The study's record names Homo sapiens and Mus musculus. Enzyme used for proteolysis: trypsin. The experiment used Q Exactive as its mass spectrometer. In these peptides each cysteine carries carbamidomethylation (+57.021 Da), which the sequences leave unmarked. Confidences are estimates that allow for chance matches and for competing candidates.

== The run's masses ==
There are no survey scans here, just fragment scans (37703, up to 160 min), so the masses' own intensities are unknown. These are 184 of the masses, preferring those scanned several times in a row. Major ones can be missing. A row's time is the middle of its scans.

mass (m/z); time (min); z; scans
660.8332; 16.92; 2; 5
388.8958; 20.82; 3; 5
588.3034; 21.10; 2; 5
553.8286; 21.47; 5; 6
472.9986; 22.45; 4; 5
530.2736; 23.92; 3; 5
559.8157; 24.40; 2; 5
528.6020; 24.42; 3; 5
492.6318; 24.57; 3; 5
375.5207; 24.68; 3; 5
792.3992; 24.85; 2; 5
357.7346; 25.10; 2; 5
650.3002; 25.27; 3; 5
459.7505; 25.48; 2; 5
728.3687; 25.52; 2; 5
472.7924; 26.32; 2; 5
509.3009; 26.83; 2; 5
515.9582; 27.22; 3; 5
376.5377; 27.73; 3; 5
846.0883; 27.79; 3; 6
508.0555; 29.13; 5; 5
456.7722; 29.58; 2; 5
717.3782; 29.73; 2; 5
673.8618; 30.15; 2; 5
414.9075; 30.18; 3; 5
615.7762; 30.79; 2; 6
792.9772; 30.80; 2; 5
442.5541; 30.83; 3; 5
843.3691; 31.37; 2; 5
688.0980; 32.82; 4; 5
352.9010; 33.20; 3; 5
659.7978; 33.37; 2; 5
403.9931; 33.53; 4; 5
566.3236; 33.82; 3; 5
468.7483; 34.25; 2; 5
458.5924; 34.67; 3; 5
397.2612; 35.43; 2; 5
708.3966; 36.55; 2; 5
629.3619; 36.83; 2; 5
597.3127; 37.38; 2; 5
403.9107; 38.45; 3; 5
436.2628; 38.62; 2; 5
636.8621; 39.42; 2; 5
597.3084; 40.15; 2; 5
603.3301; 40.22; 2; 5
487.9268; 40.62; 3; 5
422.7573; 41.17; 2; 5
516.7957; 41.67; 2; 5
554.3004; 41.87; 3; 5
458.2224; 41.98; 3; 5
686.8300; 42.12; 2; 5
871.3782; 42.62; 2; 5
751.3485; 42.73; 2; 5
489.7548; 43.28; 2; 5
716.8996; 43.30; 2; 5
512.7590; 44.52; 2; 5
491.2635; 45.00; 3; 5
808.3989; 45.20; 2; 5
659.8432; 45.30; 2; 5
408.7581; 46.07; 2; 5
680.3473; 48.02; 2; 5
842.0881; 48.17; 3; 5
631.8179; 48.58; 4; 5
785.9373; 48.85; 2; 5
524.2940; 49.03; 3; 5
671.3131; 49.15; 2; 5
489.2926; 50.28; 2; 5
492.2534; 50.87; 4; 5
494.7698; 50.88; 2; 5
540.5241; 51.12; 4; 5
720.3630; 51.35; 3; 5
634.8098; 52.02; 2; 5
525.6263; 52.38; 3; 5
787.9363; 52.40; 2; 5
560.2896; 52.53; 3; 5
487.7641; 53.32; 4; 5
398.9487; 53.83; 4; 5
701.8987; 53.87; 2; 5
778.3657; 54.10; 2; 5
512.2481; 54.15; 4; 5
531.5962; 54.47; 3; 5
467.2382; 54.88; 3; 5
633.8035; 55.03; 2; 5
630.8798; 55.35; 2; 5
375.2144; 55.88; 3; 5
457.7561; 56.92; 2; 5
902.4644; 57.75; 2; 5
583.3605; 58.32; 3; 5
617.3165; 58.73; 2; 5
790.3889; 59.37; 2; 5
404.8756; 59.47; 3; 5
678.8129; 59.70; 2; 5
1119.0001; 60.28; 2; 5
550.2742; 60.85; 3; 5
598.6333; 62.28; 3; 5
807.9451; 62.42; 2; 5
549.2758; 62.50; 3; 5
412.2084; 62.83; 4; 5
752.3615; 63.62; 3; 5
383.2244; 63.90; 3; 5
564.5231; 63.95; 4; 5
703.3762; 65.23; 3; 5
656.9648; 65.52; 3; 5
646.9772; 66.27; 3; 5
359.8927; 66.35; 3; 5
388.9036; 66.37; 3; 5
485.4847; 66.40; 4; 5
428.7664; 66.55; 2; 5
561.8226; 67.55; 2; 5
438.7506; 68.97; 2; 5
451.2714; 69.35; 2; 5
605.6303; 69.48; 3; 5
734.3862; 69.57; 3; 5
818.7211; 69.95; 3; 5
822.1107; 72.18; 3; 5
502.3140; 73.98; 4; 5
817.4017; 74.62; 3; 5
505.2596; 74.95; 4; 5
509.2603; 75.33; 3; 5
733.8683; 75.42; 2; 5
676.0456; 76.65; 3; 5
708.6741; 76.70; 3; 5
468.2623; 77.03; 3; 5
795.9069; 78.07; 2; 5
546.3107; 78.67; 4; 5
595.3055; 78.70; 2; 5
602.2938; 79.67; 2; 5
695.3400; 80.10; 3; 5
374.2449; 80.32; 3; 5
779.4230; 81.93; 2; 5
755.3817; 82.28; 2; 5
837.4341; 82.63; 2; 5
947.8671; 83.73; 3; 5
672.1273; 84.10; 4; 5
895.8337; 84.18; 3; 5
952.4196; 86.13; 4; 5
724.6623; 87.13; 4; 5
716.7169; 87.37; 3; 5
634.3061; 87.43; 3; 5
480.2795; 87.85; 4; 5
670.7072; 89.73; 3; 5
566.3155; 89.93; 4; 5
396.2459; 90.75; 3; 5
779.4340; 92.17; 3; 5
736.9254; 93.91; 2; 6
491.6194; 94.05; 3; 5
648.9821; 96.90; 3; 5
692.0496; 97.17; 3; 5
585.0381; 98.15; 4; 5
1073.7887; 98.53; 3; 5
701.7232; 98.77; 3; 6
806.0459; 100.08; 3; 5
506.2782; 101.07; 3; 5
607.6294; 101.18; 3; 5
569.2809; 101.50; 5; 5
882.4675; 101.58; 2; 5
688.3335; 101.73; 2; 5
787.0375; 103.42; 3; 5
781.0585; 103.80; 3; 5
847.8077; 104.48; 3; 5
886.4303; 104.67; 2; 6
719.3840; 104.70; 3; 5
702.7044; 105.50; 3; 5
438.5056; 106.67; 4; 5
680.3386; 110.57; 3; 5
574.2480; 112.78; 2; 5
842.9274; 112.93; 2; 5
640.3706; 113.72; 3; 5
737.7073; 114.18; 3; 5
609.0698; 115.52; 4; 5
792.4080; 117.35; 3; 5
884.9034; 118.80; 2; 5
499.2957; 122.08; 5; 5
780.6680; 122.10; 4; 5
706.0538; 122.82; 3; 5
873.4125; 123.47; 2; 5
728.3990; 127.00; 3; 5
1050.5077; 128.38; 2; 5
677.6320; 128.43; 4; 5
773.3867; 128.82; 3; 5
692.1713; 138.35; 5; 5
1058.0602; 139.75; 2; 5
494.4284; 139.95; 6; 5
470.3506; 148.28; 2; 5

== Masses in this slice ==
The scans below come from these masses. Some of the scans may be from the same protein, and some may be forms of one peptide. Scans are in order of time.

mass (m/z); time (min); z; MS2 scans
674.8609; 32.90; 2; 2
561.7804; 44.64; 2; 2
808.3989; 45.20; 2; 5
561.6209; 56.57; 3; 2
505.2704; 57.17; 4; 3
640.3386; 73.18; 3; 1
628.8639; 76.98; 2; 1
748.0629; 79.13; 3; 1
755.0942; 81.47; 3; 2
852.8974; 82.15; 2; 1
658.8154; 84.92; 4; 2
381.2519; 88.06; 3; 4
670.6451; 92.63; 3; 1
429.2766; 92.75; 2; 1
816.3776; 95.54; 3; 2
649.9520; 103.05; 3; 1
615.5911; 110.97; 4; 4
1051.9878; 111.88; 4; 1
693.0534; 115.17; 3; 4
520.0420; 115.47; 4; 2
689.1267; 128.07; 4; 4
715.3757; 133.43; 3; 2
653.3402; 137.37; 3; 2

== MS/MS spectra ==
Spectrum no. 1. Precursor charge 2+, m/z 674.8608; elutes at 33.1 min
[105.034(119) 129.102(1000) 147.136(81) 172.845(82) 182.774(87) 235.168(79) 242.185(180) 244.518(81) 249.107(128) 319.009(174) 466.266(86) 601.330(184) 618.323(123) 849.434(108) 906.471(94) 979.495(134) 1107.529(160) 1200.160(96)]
Matched peaks:
979.495: y(9)
1107.529: y(10)
242.185: b(2)
129.102: y(1)-H2O
What it could be:
1) KLQPM(+15.99)ITSETGK (prob. 60%)

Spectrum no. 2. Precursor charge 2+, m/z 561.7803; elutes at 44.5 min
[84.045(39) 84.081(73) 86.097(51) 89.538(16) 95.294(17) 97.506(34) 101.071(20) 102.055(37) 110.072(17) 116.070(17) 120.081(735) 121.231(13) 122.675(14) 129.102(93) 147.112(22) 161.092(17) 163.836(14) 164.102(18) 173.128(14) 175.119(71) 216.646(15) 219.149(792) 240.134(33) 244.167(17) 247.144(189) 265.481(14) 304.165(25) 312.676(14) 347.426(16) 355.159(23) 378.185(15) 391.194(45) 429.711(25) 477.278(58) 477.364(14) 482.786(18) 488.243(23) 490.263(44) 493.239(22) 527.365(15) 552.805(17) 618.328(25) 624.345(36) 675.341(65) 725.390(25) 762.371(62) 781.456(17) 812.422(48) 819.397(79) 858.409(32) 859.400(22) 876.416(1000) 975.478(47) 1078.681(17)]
Matched peaks:
175.119: y(1)
391.194: y(3)
490.263: y(4)
675.341: y(6)
762.371: y(7)
876.416: y(9)
975.478: y(10)
488.243: y(10)^2+
247.144: b(2)
304.165: b(3)
819.397: b(9)
858.409: y(9)-H2O
429.711: y(9)-H2O^2+
219.149: a(2)
84.045: E-H2O immonium
101.071: Q immonium
102.055: E immonium
120.081: F immonium
What it could be:
1) FVGGSGQVSER (prob. 99%)
Probably mixed in: EKDIQEESTFSSRK, charge 3, m/z 561.94; its peaks: y(1) 147.112, y(4) 477.278, y(5) 624.345, y(6) 725.390, y(7) 812.422

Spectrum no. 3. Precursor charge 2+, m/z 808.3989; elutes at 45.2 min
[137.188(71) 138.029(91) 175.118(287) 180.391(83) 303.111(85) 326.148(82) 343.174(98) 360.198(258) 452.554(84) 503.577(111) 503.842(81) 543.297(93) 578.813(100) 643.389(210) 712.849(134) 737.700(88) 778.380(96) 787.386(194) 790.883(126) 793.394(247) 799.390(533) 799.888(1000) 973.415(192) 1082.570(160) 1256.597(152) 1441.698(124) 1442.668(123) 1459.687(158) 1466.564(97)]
Matched peaks: none made
What it could be: none found

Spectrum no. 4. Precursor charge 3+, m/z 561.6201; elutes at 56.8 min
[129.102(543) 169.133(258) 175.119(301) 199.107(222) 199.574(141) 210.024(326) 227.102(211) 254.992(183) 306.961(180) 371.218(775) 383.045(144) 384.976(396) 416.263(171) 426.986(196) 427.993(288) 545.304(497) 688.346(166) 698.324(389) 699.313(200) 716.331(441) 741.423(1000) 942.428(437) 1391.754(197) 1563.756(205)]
Matched peaks:
175.119: y(1)
416.263: y(4)
545.304: y(5)
741.423: y(7)
371.218: y(7)^2+
716.331: b(7)
942.428: b(9)
698.324: b(7)-H2O
699.313: b(7)-NH3
199.107: internal-PE-CO
227.102: internal-PE
What it could be:
1) ARQEGSSPEPVEGLAR (prob. 90%)

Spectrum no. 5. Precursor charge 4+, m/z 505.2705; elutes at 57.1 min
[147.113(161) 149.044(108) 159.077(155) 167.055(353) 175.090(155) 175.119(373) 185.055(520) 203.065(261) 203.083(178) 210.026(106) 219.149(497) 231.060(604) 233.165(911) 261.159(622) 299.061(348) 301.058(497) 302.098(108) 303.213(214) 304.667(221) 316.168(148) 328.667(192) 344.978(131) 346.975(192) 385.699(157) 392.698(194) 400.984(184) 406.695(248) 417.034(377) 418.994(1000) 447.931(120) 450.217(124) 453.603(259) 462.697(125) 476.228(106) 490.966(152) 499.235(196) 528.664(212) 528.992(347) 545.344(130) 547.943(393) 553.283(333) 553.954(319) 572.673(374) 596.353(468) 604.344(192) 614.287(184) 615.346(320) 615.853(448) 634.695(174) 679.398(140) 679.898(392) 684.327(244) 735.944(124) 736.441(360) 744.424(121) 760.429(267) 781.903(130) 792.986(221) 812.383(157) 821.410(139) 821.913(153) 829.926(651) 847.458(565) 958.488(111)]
Matched peaks:
147.113: y(1)
604.344: y(5)
760.429: y(7)
847.458: y(8)
829.926: y(15)^2+
261.159: b(2)
821.913: b(15)^2+
958.488: y(9)-NH3
821.410: y(15)-NH3^2+
233.165: a(2)
553.283: internal-PARNN
684.327: internal-PARNNM
What it could be:
1) IFVPARNNMQSGVNNTKK (prob. 90%)

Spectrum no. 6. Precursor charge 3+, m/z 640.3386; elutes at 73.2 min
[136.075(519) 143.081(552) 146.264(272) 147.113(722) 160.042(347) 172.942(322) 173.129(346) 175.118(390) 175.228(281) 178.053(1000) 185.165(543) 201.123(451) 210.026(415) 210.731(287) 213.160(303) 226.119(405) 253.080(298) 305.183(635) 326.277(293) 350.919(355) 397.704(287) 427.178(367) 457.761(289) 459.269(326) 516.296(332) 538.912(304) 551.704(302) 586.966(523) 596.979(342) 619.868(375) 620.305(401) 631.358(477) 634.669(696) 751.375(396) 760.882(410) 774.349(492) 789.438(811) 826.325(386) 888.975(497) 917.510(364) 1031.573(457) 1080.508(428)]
Matched peaks:
147.113: y(1)
305.183: y(3)
789.438: y(7)
459.269: y(8)^2+
1031.573: y(9)
516.296: y(9)^2+
143.081: b(2)
774.349: b(7)
201.123: y(4)-NH3^2+
751.375: y(13)-NH3^2+
What it could be:
1) AAEKNMEINKEELLGTK via the M+1 peak (prob. 90%)

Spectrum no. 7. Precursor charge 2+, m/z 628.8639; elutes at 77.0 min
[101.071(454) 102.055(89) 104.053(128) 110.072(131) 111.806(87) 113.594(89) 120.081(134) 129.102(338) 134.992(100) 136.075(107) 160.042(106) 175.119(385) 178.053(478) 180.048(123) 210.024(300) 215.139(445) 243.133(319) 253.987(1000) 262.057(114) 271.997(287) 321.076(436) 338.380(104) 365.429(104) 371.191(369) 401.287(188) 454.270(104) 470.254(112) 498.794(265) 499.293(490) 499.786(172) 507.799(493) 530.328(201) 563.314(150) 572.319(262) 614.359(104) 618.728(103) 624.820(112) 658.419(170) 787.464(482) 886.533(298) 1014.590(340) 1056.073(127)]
Matched peaks:
175.119: y(1)
401.287: y(3)
530.328: y(4)
658.419: y(5)
787.464: y(6)
886.533: y(7)
1014.590: y(8)
507.799: y(8)^2+
572.319: y(9)^2+
243.133: b(2)
371.191: b(3)
498.794: y(8)-H2O^2+
563.314: y(9)-H2O^2+
215.139: a(2)
101.071: Q immonium
102.055: E immonium
What it could be:
1) LEQVEKELLR (prob. 99%)

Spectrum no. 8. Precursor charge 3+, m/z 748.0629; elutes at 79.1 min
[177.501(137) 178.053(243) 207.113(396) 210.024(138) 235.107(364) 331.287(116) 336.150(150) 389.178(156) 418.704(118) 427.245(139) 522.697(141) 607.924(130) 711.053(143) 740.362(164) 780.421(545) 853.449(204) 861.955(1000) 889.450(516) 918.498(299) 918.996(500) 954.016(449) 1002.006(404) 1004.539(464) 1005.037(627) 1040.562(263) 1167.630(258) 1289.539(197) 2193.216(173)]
Matched peaks:
780.421: y(14)^2+
861.955: y(15)^2+
918.498: y(16)^2+
954.016: y(17)^2+
1004.539: y(18)^2+
235.107: b(2)
853.449: y(15)-NH3^2+
389.178: b(4)-H2O
207.113: a(2)
918.996: y(16)^2+ 13C
1005.037: y(18)^2+ 13C
What it could be:
1) YATALYSAASKQNKLEQVEK (prob. 90%)

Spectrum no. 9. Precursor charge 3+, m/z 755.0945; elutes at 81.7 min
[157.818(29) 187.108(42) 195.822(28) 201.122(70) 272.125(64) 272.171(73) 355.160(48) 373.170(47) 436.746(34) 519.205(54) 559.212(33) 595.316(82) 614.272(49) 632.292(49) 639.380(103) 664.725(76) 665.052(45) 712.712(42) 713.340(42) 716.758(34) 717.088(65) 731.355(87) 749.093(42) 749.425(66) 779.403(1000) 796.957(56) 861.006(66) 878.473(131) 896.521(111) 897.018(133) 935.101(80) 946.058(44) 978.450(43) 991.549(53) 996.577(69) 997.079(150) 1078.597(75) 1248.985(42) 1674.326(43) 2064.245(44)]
Matched peaks:
861.006: y(16)^2+
896.521: y(17)^2+
946.058: y(18)^2+
996.577: y(19)^2+
664.725: y(19)^3+
716.758: y(21)^3+
272.125: b(3)
373.170: b(4)
355.160: b(4)-H2O
749.093: precursor-H2O^3+
749.425: precursor-NH3^3+
717.088: y(21)^3+ 13C
897.018: y(17)^2+ 13C
997.079: y(19)^2+ 13C
What it could be:
1) DGVTVAVISGEALGIKSKVYTR (prob. 60%)

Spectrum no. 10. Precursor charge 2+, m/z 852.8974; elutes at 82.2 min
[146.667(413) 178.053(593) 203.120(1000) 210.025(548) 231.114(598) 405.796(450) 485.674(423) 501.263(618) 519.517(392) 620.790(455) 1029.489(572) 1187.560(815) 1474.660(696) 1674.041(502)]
Matched peaks:
1029.489: y(8)
1187.560: y(10)
1474.660: y(13)
231.114: b(2)
620.790: y(11)-H2O^2+
203.120: a(2)
What it could be:
1) MVSEAGTGFCFNTKR (prob. 60%)

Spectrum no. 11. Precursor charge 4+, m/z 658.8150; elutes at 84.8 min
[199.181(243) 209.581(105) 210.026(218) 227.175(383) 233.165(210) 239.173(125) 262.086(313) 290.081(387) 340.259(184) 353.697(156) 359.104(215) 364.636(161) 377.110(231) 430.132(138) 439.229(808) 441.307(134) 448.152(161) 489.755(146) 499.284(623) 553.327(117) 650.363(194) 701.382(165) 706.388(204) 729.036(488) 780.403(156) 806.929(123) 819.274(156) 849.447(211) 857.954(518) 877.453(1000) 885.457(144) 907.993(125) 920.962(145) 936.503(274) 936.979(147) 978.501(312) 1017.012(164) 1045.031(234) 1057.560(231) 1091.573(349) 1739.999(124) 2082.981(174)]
Matched peaks:
706.388: y(6)
353.697: y(6)^2+
857.954: y(14)^2+
729.036: y(19)^3+
290.081: b(2)
377.110: b(3)
448.152: b(4)
819.274: b(8)
849.447: y(14)-NH3^2+
359.104: b(3)-H2O
262.086: a(2)
What it could be:
1) CESAPGCGVWQRPVIDNPNYKGK (prob. 90%)

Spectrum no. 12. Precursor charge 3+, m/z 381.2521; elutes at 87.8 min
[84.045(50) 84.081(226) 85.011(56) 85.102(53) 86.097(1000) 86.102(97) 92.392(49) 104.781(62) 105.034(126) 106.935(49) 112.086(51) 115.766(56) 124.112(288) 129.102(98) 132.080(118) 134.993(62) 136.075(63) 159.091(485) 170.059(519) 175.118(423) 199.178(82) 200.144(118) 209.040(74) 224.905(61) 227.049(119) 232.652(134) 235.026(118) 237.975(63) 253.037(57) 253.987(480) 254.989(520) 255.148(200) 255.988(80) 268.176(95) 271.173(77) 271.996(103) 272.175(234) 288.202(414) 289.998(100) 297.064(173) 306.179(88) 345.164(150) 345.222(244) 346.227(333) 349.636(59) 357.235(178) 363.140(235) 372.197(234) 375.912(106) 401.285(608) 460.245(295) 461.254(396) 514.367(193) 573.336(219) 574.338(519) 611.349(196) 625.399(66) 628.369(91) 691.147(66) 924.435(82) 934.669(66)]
Matched peaks:
175.118: y(1)
288.202: y(2)
401.285: y(3)
514.367: y(4)
628.369: b(5)
271.173: y(2)-NH3
625.399: y(5)-H2O
268.176: b(2)-NH3
611.349: b(5)-NH3
306.179: b(5)-NH3^2+
84.045: E-H2O immonium
84.081: K-NH3 immonium
86.097: L/I immonium
112.086: R-NH3 immonium
What it could be:
1) KRLTELLLR (prob. 99%)

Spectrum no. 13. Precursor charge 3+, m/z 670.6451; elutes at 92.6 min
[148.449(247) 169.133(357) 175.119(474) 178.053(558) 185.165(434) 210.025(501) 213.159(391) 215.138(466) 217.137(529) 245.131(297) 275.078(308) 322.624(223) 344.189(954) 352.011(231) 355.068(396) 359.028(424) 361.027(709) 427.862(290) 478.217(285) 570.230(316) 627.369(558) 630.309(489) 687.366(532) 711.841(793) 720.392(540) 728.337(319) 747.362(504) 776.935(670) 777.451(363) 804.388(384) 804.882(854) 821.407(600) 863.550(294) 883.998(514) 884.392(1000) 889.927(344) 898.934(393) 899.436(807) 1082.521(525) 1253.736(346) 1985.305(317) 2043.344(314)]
Matched peaks:
175.119: y(1)
687.366: y(5)
344.189: y(5)^2+
630.309: y(10)^2+
711.841: y(11)^2+
747.362: y(12)^2+
804.388: y(13)^2+
884.392: y(14)^2+
570.230: b(5)-H2O
215.138: a(2)
What it could be:
1) EICNAYTELNDPMRQR (prob. 90%)

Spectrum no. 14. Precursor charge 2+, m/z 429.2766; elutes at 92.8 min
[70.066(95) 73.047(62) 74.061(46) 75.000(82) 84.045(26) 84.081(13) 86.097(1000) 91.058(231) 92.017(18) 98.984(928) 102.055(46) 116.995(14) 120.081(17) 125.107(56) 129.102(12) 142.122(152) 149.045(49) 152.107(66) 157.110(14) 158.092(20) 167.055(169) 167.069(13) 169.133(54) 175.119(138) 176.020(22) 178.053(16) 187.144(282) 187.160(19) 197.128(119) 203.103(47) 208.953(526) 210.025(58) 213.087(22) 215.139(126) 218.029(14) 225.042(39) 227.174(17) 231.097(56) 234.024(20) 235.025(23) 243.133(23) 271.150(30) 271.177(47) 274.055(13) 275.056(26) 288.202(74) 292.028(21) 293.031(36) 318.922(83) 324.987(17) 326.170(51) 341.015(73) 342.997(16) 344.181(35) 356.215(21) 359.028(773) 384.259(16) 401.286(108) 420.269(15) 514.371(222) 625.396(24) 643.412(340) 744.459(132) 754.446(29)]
Relative to scan 12, the neutral mass is about 284.20 Da lighter. Shared peaks include that scan's y(1), y(2), y(3) and y(4). Shifted by that mass: scan 12's b(5) to 344.181 (b(3) here).
Matched peaks:
175.119: y(1)
288.202: y(2)
401.286: y(3)
514.371: y(4)
643.412: y(5)
744.459: y(6)
215.139: b(2)
344.181: b(3)
157.110: y(1)-H2O
158.092: y(1)-NH3
271.177: y(2)-NH3
384.259: y(3)-NH3
625.396: y(5)-H2O
197.128: b(2)-H2O
326.170: b(3)-H2O
187.144: a(2)
420.269: precursor-H2O^2+
356.215: internal-ELL
74.061: T immonium
84.045: E-H2O immonium
86.097: L/I immonium
102.055: E immonium
What it could be:
1) LTELLLR (prob. 99%)

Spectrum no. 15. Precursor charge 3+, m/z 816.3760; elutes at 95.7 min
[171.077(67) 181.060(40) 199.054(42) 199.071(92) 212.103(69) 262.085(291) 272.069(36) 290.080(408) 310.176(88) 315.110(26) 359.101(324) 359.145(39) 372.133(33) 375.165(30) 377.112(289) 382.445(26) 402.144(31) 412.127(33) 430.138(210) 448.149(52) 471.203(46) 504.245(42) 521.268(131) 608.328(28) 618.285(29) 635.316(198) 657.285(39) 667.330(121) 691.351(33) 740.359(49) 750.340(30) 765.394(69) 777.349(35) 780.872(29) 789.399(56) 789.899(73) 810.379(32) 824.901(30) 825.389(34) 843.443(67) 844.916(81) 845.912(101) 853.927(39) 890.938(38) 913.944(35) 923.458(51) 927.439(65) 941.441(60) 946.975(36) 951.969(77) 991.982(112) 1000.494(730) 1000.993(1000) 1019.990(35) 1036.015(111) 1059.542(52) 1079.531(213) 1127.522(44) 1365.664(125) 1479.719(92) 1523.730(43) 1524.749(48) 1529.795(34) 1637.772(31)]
Compared with scan 11, the neutral mass is about 185.12 Da lighter. Recurring here: that scan's b(2), b(3) and b(4). Moved by the same mass, divided by the ion's charge: scan 11's y(6) to 521.268 (y(4) here), y(14)^2+ to 765.394 (y(12)^2+ here).
Matched peaks:
310.176: y(2)
521.268: y(4)
635.316: y(5)
750.340: y(6)
1059.542: y(9)
608.328: y(10)^2+
1529.795: y(12)
765.394: y(12)^2+
843.443: y(14)^2+
923.458: y(15)^2+
951.969: y(16)^2+
1000.494: y(17)^2+
1036.015: y(18)^2+
1079.531: y(19)^2+
290.080: b(2)
377.112: b(3)
448.149: b(4)
504.245: y(4)-NH3
618.285: y(5)-NH3
991.982: y(17)-NH3^2+
272.069: b(2)-H2O
359.101: b(3)-H2O
430.138: b(4)-H2O
262.085: a(2)
810.379: precursor-H2O^3+
212.103: internal-NP
315.110: internal-PGC
372.133: internal-PGCG
375.165: internal-PNY
471.203: internal-PGCGV
657.285: internal-PGCGVW
1000.993: y(17)^2+ 13C
What it could be:
1) CESAPGCGVWQRPVIDNPNYK (prob. 99%)

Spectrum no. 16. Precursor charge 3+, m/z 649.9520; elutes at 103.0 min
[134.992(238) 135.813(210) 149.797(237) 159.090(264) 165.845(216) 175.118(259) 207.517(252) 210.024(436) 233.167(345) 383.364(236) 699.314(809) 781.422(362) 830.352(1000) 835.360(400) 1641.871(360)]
Matched peaks:
175.118: y(1)
699.314: y(5)
830.352: y(6)
835.360: b(8)
159.090: W immonium
What it could be:
1) MKASSSENPWMTEYMR (prob. 90%)

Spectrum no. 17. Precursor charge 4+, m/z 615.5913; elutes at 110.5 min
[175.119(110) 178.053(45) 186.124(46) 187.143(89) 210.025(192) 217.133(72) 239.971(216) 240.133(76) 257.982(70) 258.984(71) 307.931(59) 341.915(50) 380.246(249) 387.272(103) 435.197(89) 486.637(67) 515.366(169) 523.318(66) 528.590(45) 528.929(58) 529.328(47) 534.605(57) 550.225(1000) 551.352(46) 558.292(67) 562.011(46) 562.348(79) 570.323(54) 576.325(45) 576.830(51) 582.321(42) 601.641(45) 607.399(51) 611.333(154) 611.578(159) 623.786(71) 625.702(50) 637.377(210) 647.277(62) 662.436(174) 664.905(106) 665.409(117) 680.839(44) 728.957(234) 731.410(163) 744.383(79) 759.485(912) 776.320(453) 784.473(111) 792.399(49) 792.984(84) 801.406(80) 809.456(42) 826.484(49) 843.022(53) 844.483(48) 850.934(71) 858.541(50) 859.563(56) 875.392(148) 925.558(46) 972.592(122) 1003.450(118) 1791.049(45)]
Matched peaks: none made
What it could be: not identified

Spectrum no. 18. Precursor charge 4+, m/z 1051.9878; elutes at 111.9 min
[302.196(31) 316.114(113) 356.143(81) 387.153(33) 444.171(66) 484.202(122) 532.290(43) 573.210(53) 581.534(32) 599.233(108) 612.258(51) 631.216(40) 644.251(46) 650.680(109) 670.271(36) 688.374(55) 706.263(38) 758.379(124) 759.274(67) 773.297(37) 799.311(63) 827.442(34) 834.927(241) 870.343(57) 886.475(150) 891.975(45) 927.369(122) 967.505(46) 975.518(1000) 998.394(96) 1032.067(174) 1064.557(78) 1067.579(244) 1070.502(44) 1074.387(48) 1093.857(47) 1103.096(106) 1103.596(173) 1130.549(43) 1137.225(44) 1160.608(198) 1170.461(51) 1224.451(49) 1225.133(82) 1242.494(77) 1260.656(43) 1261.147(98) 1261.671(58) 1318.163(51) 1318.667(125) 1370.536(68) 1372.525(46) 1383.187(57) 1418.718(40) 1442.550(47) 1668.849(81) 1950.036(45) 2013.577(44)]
Matched peaks:
532.290: y(4)
758.379: y(6)
886.475: y(7)
1130.549: y(9)
1668.849: y(14)
834.927: y(14)^2+
1950.036: y(17)
975.518: y(17)^2+
650.680: y(17)^3+
1032.067: y(18)^2+
688.374: y(18)^3+
1067.579: y(19)^2+
1103.096: y(20)^2+
1160.608: y(21)^2+
1225.133: y(22)^2+
1260.656: y(23)^2+
1318.163: y(24)^2+
484.202: b(5)
612.258: b(6)
927.369: b(9)
998.394: b(10)
1170.461: b(12)
1370.536: b(14)
1224.451: b(13)-NH3
316.114: internal-DAE
356.143: internal-PEE
387.153: internal-EEQ
444.171: internal-EQDA
599.233: internal-PEEQD
670.271: internal-PEEQDA
1103.596: y(20)^2+ 13C
1261.147: y(23)^2+ 13C
1318.667: y(24)^2+ 13C
What it could be:
1) GAPEEQDAEAGDAEAEDAEDAALPALPVKDVEDKPEQQTR (prob. 90%)

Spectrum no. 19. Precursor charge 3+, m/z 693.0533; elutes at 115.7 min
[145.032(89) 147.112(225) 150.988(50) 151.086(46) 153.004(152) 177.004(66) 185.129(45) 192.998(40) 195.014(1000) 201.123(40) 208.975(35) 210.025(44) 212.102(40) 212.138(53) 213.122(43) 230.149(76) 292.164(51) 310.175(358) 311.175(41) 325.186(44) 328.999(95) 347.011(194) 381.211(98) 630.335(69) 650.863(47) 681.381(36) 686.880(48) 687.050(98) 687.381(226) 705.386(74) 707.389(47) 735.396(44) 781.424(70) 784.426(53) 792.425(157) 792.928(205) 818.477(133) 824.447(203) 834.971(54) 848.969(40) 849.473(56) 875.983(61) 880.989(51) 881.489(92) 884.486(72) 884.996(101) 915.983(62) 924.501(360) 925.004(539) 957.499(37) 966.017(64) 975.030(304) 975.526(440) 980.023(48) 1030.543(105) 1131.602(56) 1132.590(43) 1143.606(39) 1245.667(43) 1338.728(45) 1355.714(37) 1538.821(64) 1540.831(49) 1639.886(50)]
Matched peaks:
147.112: y(1)
310.175: y(2)
381.211: y(3)
705.386: y(6)
818.477: y(7)
1030.543: y(9)
650.863: y(11)^2+
707.389: y(12)^2+
824.447: y(14)^2+
880.989: y(15)^2+
924.501: y(16)^2+
975.030: y(17)^2+
230.149: b(2)
630.335: b(11)^2+
686.880: b(12)^2+
735.396: b(13)^2+
792.425: b(14)^2+
848.969: b(15)^2+
884.486: b(16)^2+
966.017: b(17)^2+
292.164: y(2)-H2O
915.983: y(16)-NH3^2+
212.138: b(2)-H2O
213.122: b(2)-NH3
1355.714: b(12)-NH3
875.983: b(16)-NH3^2+
957.499: b(17)-NH3^2+
687.050: precursor-H2O^3+
687.381: precursor-NH3^3+
185.129: internal-LA
201.123: internal-SL
212.102: internal-PN
325.186: internal-LPN
792.928: b(14)^2+ 13C
849.473: b(15)^2+ 13C
881.489: y(15)^2+ 13C
925.004: y(16)^2+ 13C
975.526: y(17)^2+ 13C
What it could be:
1) KTSLSFLNRPDLPNLAYK (prob. 99%)

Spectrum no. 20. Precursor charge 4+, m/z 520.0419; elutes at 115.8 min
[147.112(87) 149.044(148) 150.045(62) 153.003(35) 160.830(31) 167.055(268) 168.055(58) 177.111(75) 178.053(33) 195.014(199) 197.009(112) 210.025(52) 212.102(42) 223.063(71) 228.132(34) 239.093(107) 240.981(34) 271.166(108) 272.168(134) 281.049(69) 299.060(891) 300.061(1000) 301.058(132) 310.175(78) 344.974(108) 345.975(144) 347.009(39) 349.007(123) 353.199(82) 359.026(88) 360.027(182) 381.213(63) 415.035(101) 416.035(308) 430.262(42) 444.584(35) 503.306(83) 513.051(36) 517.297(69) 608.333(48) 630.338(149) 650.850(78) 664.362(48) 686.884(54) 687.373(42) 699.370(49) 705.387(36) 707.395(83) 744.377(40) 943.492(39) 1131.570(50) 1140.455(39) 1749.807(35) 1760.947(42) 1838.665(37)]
Same neutral mass as scan 19, in a different charge state and at about the same time. Recurring here: scan 19's b(11)^2+, b(12)^2+, y(1), y(2), y(3), y(6), y(11)^2+ and y(12)^2+.
Matched peaks:
147.112: y(1)
310.175: y(2)
381.213: y(3)
608.333: y(5)
705.387: y(6)
353.199: y(6)^2+
650.850: y(11)^2+
707.395: y(12)^2+
1760.947: y(15)
430.262: b(4)
517.297: b(5)
664.362: b(6)
630.338: b(11)^2+
686.884: b(12)^2+
What it could be:
1) KTSLSFLNRPDLPNLAYK (prob. 99%)

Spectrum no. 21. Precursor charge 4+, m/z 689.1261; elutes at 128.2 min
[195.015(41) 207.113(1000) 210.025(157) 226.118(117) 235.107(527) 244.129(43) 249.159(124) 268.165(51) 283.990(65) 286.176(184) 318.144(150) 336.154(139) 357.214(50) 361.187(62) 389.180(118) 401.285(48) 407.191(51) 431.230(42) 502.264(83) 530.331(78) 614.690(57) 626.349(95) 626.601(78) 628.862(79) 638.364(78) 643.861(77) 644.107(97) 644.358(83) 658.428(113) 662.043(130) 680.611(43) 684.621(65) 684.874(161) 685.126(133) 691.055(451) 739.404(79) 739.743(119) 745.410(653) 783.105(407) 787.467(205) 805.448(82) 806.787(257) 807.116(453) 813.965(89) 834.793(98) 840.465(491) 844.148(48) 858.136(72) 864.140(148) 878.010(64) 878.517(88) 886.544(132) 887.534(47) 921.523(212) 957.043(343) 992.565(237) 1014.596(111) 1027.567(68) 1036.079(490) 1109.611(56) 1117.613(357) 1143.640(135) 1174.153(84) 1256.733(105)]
Relative to scan 8, the neutral mass is about 511.31 Da heavier. The peaks in common include scan 8's b(2). Shifted by that mass, divided by the ion's charge: that scan's y(14)^2+ to 1036.079 (y(18)^2+ here), y(15)^2+ to 1117.613 (y(19)^2+ here), y(16)^2+ to 1174.153 (y(20)^2+ here).
Matched peaks:
401.285: y(3)
530.331: y(4)
658.428: y(5)
787.467: y(6)
886.544: y(7)
1014.596: y(8)
1143.640: y(9)
1256.733: y(10)
628.862: y(10)^2+
813.965: y(13)^2+
878.010: y(14)^2+
921.523: y(15)^2+
614.690: y(15)^3+
957.043: y(16)^2+
638.364: y(16)^3+
992.565: y(17)^2+
662.043: y(17)^3+
1036.079: y(18)^2+
691.055: y(18)^3+
1117.613: y(19)^2+
745.410: y(19)^3+
1174.153: y(20)^2+
783.105: y(20)^3+
806.787: y(21)^3+
840.465: y(22)^3+
864.140: y(23)^3+
235.107: b(2)
336.154: b(3)
407.191: b(4)
805.448: y(13)-NH3^2+
1027.567: y(18)-NH3^2+
318.144: b(3)-H2O
389.180: b(4)-H2O
502.264: b(5)-H2O
207.113: a(2)
684.621: precursor-H2O^4+
684.874: precursor-NH3^4+
226.118: internal-ATA-H2O
244.129: internal-ATA
268.165: internal-TAL-H2O
286.176: internal-TAL
357.214: internal-VEK
685.126: precursor-NH3^4+ 13C
807.116: y(21)^3+ 13C
878.517: y(14)^2+ 13C
What it could be:
1) YATALYSAASKQNKLEQVEKELLR (prob. 99%)

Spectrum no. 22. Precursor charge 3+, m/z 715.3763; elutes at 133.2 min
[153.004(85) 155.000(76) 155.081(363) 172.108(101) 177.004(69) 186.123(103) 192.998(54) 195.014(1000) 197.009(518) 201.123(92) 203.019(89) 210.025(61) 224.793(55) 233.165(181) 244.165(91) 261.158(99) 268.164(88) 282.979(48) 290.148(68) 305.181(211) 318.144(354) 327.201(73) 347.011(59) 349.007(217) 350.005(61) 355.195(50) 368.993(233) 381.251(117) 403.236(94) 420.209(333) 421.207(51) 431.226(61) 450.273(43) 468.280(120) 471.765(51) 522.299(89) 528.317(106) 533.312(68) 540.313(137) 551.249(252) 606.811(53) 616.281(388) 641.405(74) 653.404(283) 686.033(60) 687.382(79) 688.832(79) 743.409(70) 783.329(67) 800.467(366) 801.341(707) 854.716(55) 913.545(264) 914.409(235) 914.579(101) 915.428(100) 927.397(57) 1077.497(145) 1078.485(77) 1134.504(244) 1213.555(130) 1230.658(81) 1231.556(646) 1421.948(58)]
Matched peaks:
305.181: y(3)
420.209: y(4)
551.249: y(5)
801.341: y(7)
1077.497: y(9)
1134.504: y(10)
1231.556: y(11)
616.281: y(11)^2+
186.123: b(2)
540.313: b(6)
653.404: b(7)
327.201: b(7)^2+
800.467: b(8)
913.545: b(9)
783.329: y(7)-H2O
1213.555: y(11)-H2O
522.299: b(6)-H2O
155.081: internal-PG
201.123: internal-LS
233.165: internal-IF-CO
261.158: internal-IF
268.164: internal-PGI
318.144: internal-PGY
355.195: internal-SPGI
381.251: internal-PGII
421.207: internal-GYLS
431.226: internal-IPGY
528.317: internal-PGIIF
641.405: internal-PGIIFI
What it could be:
1) GKSPGIIFIPGYLSYMN(+0.98)GTK (prob. 99%)

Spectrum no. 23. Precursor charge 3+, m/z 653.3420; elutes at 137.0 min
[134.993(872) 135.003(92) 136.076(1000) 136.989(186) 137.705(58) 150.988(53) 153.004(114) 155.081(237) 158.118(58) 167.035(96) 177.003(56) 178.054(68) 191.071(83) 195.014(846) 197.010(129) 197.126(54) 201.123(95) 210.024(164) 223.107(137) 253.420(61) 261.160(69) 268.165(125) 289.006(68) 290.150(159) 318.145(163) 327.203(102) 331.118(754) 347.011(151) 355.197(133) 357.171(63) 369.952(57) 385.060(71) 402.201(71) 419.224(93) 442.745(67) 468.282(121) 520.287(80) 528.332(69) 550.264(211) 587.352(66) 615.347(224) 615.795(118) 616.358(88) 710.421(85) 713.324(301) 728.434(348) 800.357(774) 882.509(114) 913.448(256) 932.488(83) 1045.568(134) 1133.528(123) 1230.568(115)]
Matched peaks:
419.224: y(4)
550.264: y(5)
713.324: y(6)
357.171: y(6)^2+
800.357: y(7)
913.448: y(8)
1133.528: y(10)
1230.568: y(11)
615.795: y(11)^2+
355.197: b(4)
468.282: b(5)
615.347: b(6)
728.434: b(7)
882.509: b(9)
1045.568: b(10)
402.201: y(4)-NH3
710.421: b(7)-H2O
327.203: a(4)
587.352: a(6)
155.081: internal-PG
201.123: internal-LS
261.160: internal-IF
268.165: internal-PGI
318.145: internal-PGY
136.076: Y immonium
What it could be:
1) SPGIIFIPGYLSYMNGTK (prob. 99%)

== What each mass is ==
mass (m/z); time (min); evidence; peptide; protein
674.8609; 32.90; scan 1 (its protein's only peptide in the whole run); KLQPM(+15.99)ITSETGK (uncertain); SRF, if the peptide is right (rests on one peptide)
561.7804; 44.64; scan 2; FVGGSGQVSER; MAOB (or a close relative)
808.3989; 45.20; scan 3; unknown; -
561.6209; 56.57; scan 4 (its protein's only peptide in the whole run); ARQEGSSPEPVEGLAR; BBC3 (rests on one peptide)
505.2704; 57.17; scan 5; IFVPARNNMQSGVNNTKK; NDUFS4
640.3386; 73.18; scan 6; AAEKNMEINKEELLGTK via the M+1 peak; MRPS35
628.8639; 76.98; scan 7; LEQVEKELLR; ATP5PO
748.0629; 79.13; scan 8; YATALYSAASKQNKLEQVEK; ATP5PO
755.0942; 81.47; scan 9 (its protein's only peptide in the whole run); DGVTVAVISGEALGIKSKVYTR (uncertain); PIR, if the peptide is right (rests on one peptide)
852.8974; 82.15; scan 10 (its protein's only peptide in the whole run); MVSEAGTGFCFNTKR (uncertain); MRPL33, if the peptide is right (rests on one peptide)
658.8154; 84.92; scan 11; CESAPGCGVWQRPVIDNPNYKGK; CANX
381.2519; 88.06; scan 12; KRLTELLLR; FDXR
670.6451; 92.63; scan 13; EICNAYTELNDPMRQR; KARS1
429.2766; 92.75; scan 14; LTELLLR; FDXR (or a close relative)
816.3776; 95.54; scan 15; CESAPGCGVWQRPVIDNPNYK; CANX
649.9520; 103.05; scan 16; MKASSSENPWMTEYMR; CCSAP
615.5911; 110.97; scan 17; unknown; -
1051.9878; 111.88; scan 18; GAPEEQDAEAGDAEAEDAEDAALPALPVKDVEDKPEQQTR; CCSAP
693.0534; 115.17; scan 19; KTSLSFLNRPDLPNLAYK; ABHD10
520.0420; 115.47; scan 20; KTSLSFLNRPDLPNLAYK; ABHD10
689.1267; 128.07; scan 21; YATALYSAASKQNKLEQVEKELLR; ATP5PO
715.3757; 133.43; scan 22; GKSPGIIFIPGYLSYMN(+0.98)GTK; ABHD10
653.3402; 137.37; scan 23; SPGIIFIPGYLSYMNGTK; ABHD10

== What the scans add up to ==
- Scans 7, 8 and 21: 3 peptides of ATP synthase peripheral stalk subunit OSCP, mitochondrial (ATP5PO, P48047). These scans cover residues 41-64 of its 213 residues.
- Scans 11 and 15: 2 peptides of Calnexin (CANX, P27824). These scans cover residues 360-382 of its 592 residues.
- Scans 12 and 14: 2 peptides of NADPH:adrenodoxin oxidoreductase, mitochondrial (FDXR, P22570). These scans cover residues 274-282 of its 491 residues. 1 of the peptides could also come from a close relative.
- Scans 16 and 18: 2 peptides of Centriole, cilia and spindle-associated protein (CCSAP, Q6IQ19). These scans cover residues 99-138 and 249-264 of its 270 residues.
- Scans 19, 20, 22 and 23: 3 peptides of Palmitoyl-protein thioesterase ABHD10, mitochondrial (ABHD10, Q9NUJ1). These scans cover residues 52-69 and 73-92 of its 306 residues.